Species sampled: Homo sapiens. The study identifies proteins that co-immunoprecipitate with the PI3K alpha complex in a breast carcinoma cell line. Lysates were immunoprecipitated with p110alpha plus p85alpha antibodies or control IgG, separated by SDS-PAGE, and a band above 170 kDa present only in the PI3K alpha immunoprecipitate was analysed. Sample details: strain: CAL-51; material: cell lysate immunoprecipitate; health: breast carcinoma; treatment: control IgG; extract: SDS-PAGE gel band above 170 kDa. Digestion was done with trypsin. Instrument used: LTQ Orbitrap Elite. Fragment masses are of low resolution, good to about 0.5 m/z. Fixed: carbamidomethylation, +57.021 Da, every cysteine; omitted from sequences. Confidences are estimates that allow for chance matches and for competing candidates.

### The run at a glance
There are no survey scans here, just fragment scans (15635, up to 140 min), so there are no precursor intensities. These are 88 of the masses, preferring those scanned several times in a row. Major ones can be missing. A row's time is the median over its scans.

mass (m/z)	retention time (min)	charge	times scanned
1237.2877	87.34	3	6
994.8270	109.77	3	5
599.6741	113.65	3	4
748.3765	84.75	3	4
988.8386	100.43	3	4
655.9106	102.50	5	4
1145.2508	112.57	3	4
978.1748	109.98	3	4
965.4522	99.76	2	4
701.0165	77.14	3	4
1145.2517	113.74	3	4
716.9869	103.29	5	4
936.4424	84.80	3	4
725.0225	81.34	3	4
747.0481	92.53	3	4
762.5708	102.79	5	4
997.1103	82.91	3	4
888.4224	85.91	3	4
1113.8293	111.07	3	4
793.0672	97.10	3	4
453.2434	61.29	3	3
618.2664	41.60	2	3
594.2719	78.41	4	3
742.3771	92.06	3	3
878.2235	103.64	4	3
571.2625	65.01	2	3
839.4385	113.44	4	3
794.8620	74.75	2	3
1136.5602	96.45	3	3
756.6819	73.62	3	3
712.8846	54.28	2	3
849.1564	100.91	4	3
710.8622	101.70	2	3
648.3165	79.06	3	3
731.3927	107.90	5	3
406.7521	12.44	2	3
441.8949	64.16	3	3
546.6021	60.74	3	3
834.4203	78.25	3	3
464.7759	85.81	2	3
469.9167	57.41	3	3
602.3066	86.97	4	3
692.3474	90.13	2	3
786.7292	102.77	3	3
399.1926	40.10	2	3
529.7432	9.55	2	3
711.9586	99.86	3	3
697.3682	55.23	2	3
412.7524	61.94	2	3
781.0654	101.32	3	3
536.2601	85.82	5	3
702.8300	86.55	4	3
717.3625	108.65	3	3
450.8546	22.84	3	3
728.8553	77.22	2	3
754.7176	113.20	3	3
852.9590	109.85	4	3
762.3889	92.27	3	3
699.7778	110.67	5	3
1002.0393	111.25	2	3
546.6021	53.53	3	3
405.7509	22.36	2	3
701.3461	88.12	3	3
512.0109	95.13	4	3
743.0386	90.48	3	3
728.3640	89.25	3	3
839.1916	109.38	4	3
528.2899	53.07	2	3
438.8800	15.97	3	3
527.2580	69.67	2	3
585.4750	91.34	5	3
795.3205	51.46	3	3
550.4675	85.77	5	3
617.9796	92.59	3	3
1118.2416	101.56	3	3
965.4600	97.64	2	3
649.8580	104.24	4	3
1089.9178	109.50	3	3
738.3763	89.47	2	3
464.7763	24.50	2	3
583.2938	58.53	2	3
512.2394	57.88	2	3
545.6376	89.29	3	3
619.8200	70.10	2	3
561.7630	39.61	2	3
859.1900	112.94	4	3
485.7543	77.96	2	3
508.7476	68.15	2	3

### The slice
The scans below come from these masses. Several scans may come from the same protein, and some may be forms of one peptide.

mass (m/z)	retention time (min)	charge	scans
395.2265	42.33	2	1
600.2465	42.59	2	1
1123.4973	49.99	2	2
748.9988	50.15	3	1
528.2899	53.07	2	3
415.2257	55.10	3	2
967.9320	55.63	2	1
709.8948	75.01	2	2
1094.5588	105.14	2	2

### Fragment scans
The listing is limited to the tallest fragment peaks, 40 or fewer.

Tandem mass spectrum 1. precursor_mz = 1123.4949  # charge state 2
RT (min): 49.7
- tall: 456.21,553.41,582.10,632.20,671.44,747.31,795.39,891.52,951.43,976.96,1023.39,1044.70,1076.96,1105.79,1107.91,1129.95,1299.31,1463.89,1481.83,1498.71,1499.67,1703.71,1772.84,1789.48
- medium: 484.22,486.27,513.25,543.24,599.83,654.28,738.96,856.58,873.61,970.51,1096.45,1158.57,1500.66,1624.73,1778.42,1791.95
ID: FQGNANDPDQNGNTTQSPPSR isolated at M+1
Reliability: very likely
Fragment ions:
y4: 456.21
y5: 543.24
y6: 671.44
y8: 873.61
y10: 1044.70
y11: 1158.57
y14: 1498.71
b6: 632.20
b7: 747.31
y6-NH3: 654.28
y9-NH3: 970.51
y14+i: 1499.67

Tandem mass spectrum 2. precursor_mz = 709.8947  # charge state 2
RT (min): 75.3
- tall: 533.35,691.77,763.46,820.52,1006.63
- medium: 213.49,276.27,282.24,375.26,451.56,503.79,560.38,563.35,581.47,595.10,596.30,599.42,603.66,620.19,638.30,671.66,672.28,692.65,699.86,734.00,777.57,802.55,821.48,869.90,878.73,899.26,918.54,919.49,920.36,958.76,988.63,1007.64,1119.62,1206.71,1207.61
ID: LVSISVGTEGTVTR
Reliability: near certain
Fragment ions:
y2: 276.27
y3: 375.26
y5: 533.35
y7: 763.46
y8: 820.52
y9: 919.49
y10: 1006.63
y10(2+): 503.79
y11: 1119.62
y11(2+): 560.38
y12: 1206.71
b6: 599.42
y8-H2O: 802.55
y10-H2O: 988.63
y12-H2O(2+): 595.10
b3-H2O: 282.24
b6-H2O: 581.47
y8+i: 821.48
y9+i: 920.36
y10+i: 1007.64
y12+i: 1207.61

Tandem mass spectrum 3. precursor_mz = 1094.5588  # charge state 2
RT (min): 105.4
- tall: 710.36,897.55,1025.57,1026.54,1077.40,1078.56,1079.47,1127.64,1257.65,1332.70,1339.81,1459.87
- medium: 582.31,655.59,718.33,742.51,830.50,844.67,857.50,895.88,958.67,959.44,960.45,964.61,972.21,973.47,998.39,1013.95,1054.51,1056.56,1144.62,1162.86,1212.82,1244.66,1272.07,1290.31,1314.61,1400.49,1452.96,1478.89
ID: QASYGDLIGASVPAFPPPSANK isolated at M+1
Reliability: toss-up
Fragment ions:
y7: 710.36
y8: 857.50
y10: 1025.57
y14: 1339.81
y15: 1452.96
b7-NH3: 718.33
b8-H2O: 830.50
b10-H2O: 958.67
b10-NH3: 959.44
b12-H2O: 1144.62
b15-H2O: 1459.87
b10-NH3+i: 960.45
y10+i: 1026.54

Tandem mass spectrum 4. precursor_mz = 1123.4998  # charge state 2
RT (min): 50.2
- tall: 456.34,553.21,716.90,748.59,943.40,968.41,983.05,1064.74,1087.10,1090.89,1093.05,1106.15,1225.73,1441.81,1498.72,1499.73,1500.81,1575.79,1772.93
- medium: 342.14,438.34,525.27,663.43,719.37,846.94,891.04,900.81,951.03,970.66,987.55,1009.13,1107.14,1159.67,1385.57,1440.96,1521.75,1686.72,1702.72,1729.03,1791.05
ID: FQGNANDPDQN(+0.98)GNTTQSPPSR
Reliability: toss-up
Also possible: FQGNANDPDQNGNTTQSPPSR isolated at M+1, long shot
Deamidation and a 13C precursor both add about 1 Da.
Fragment ions, taking the likeliest candidate:
y4: 456.34
y9: 987.55
y11: 1159.67
y14: 1499.73
y16: 1729.03
y17(2+): 900.81
b15: 1575.79
b17: 1791.05
y3-NH3: 342.14
y4-H2O: 438.34
y5-H2O: 525.27
y9-NH3: 970.66
y13-NH3: 1385.57
b16-NH3: 1686.72
b17-H2O: 1772.93
a7: 719.37
y14+i: 1500.81

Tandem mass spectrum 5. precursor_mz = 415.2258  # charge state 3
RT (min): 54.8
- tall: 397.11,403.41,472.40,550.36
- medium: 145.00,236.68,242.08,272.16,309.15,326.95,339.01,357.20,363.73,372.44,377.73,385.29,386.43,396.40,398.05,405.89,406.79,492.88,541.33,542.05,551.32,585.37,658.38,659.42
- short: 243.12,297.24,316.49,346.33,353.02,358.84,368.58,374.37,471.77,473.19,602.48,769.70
ID: GSDSKPSLSLPR
Reliability: near certain
Fragment ions:
y2: 272.16
y4: 472.40
y4(2+): 236.68
y5: 585.37
y9(2+): 492.88
y10(2+): 550.36
b2: 145.00
y10-H2O(2+): 541.33
b3-H2O: 242.08
b8-H2O(2+): 377.73

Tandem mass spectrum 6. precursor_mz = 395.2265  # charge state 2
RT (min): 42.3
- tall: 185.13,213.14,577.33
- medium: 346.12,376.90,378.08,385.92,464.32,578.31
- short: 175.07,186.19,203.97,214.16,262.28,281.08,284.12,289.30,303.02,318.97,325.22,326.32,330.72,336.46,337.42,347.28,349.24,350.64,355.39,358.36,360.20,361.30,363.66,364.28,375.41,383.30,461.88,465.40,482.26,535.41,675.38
ID: VIIDSSR
Reliability: near certain
Fragment ions:
y3: 349.24
y4: 464.32
y5: 577.33
y5(2+): 289.30
b2: 213.14
b3: 326.32
a2: 185.13
precursor-H2O(2+): 385.92
y4+i: 465.40
y5+i: 578.31

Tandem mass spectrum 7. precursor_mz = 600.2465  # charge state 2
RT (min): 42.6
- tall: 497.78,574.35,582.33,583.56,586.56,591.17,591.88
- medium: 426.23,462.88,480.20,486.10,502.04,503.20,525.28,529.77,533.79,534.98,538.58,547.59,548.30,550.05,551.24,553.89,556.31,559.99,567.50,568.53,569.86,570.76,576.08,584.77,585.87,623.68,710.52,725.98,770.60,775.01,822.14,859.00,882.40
ID: STEMEAQM(+15.99)EK
Reliability: likely
Also possible: STEM(+15.99)EAQMEK, long shot
The peaks do not settle the modification site.
Fragment ions, taking the likeliest candidate:
y4: 551.24
y7: 882.40
precursor-H2O(2+): 591.17

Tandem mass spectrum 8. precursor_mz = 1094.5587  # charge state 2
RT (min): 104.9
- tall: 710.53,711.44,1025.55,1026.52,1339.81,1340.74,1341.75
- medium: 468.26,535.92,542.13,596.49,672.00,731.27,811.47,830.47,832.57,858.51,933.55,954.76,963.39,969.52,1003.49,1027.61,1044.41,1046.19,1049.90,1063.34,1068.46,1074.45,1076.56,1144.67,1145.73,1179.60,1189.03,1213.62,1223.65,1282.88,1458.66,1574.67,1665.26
ID: QASYGDLIGASVPAFPPPSANK isolated at M+1
Reliability: very likely
Fragment ions:
y7: 710.53
y10: 1025.55
y13: 1282.88
y14: 1339.81
b11: 1063.34
b16: 1574.67
y6-NH3: 596.49
b8-H2O: 830.47
b12-H2O: 1144.67
b12-NH3: 1145.73
y10+i: 1026.52
y14+i: 1340.74

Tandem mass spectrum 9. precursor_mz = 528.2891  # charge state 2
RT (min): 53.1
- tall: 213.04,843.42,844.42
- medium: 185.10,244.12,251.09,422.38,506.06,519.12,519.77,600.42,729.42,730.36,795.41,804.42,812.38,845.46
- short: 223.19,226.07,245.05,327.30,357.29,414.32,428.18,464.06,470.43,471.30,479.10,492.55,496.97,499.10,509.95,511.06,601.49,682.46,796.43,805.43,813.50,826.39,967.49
ID: VINEENLPK
Reliability: near certain
Fragment ions:
y2: 244.12
y3: 357.29
y4: 471.30
y5: 600.42
y6: 729.42
y7: 843.42
y7(2+): 422.38
b2: 213.04
b3: 327.30
b7: 812.38
y2-H2O: 226.07
y7-NH3: 826.39
b7-NH3: 795.41
a2: 185.10
y5+i: 601.49
b7-NH3+i: 796.43
b7+i: 813.50
y7+i: 844.42

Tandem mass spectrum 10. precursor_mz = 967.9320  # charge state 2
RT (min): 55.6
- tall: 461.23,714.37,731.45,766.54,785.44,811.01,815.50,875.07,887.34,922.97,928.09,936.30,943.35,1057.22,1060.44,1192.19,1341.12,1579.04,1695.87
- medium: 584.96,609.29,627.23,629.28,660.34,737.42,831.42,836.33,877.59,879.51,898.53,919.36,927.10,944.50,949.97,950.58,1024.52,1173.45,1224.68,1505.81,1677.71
ID: SVACQTDLVTENADHM(+15.99)K
Reliability: toss-up
Fragment ions:
y6: 731.45
y9: 1060.44
y10: 1173.45
y14: 1677.71
y15(2+): 875.07
b6-H2O: 629.28

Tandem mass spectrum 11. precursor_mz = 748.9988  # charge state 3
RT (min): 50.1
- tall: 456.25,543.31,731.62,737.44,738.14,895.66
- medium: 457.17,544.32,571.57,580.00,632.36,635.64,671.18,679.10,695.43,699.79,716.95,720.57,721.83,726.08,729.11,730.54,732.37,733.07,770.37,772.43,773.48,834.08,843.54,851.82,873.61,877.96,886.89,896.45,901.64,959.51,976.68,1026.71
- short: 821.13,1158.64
ID: FQGNANDPDQNGNTTQSPPSR
Reliability: very likely
Fragment ions:
y4: 456.25
y5: 543.31
y6: 671.18
y7: 772.43
y8: 873.61
y11: 1158.64
y11(2+): 580.00
b6: 632.36
b9: 959.51
b14(2+): 737.44
b16(2+): 851.82
b17(2+): 895.66
y4+i: 457.17

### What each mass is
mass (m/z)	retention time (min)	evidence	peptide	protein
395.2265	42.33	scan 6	VIIDSSR	CTTNBP2
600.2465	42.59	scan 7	STEMEAQM(+15.99)EK (site uncertain)	CTTNBP2
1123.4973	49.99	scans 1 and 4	FQGNANDPDQNGNTTQSPPSR isolated at M+1	CTTNBP2
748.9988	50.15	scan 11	FQGNANDPDQNGNTTQSPPSR	CTTNBP2
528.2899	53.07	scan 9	VINEENLPK	CTTNBP2
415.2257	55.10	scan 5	GSDSKPSLSLPR	CTTNBP2
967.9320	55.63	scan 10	SVACQTDLVTENADHM(+15.99)K (only a guess)	CTTNBP2, if the peptide is right
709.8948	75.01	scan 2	LVSISVGTEGTVTR	CTTNBP2
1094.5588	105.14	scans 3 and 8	QASYGDLIGASVPAFPPPSANK isolated at M+1	CTTNBP2

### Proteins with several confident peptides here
- Scans 1, 2, 5, 6, 7, 8, 9 and 11: 7 peptides of Cortactin-binding protein 2 (CTTNBP2, Q8WZ74). These scans cover residues 220-229, 272-283, 290-303, 359-380, 452-472, 565-571 and 597-605 of its 1663 residues. Scans 3, 4 and 10 may belong here too.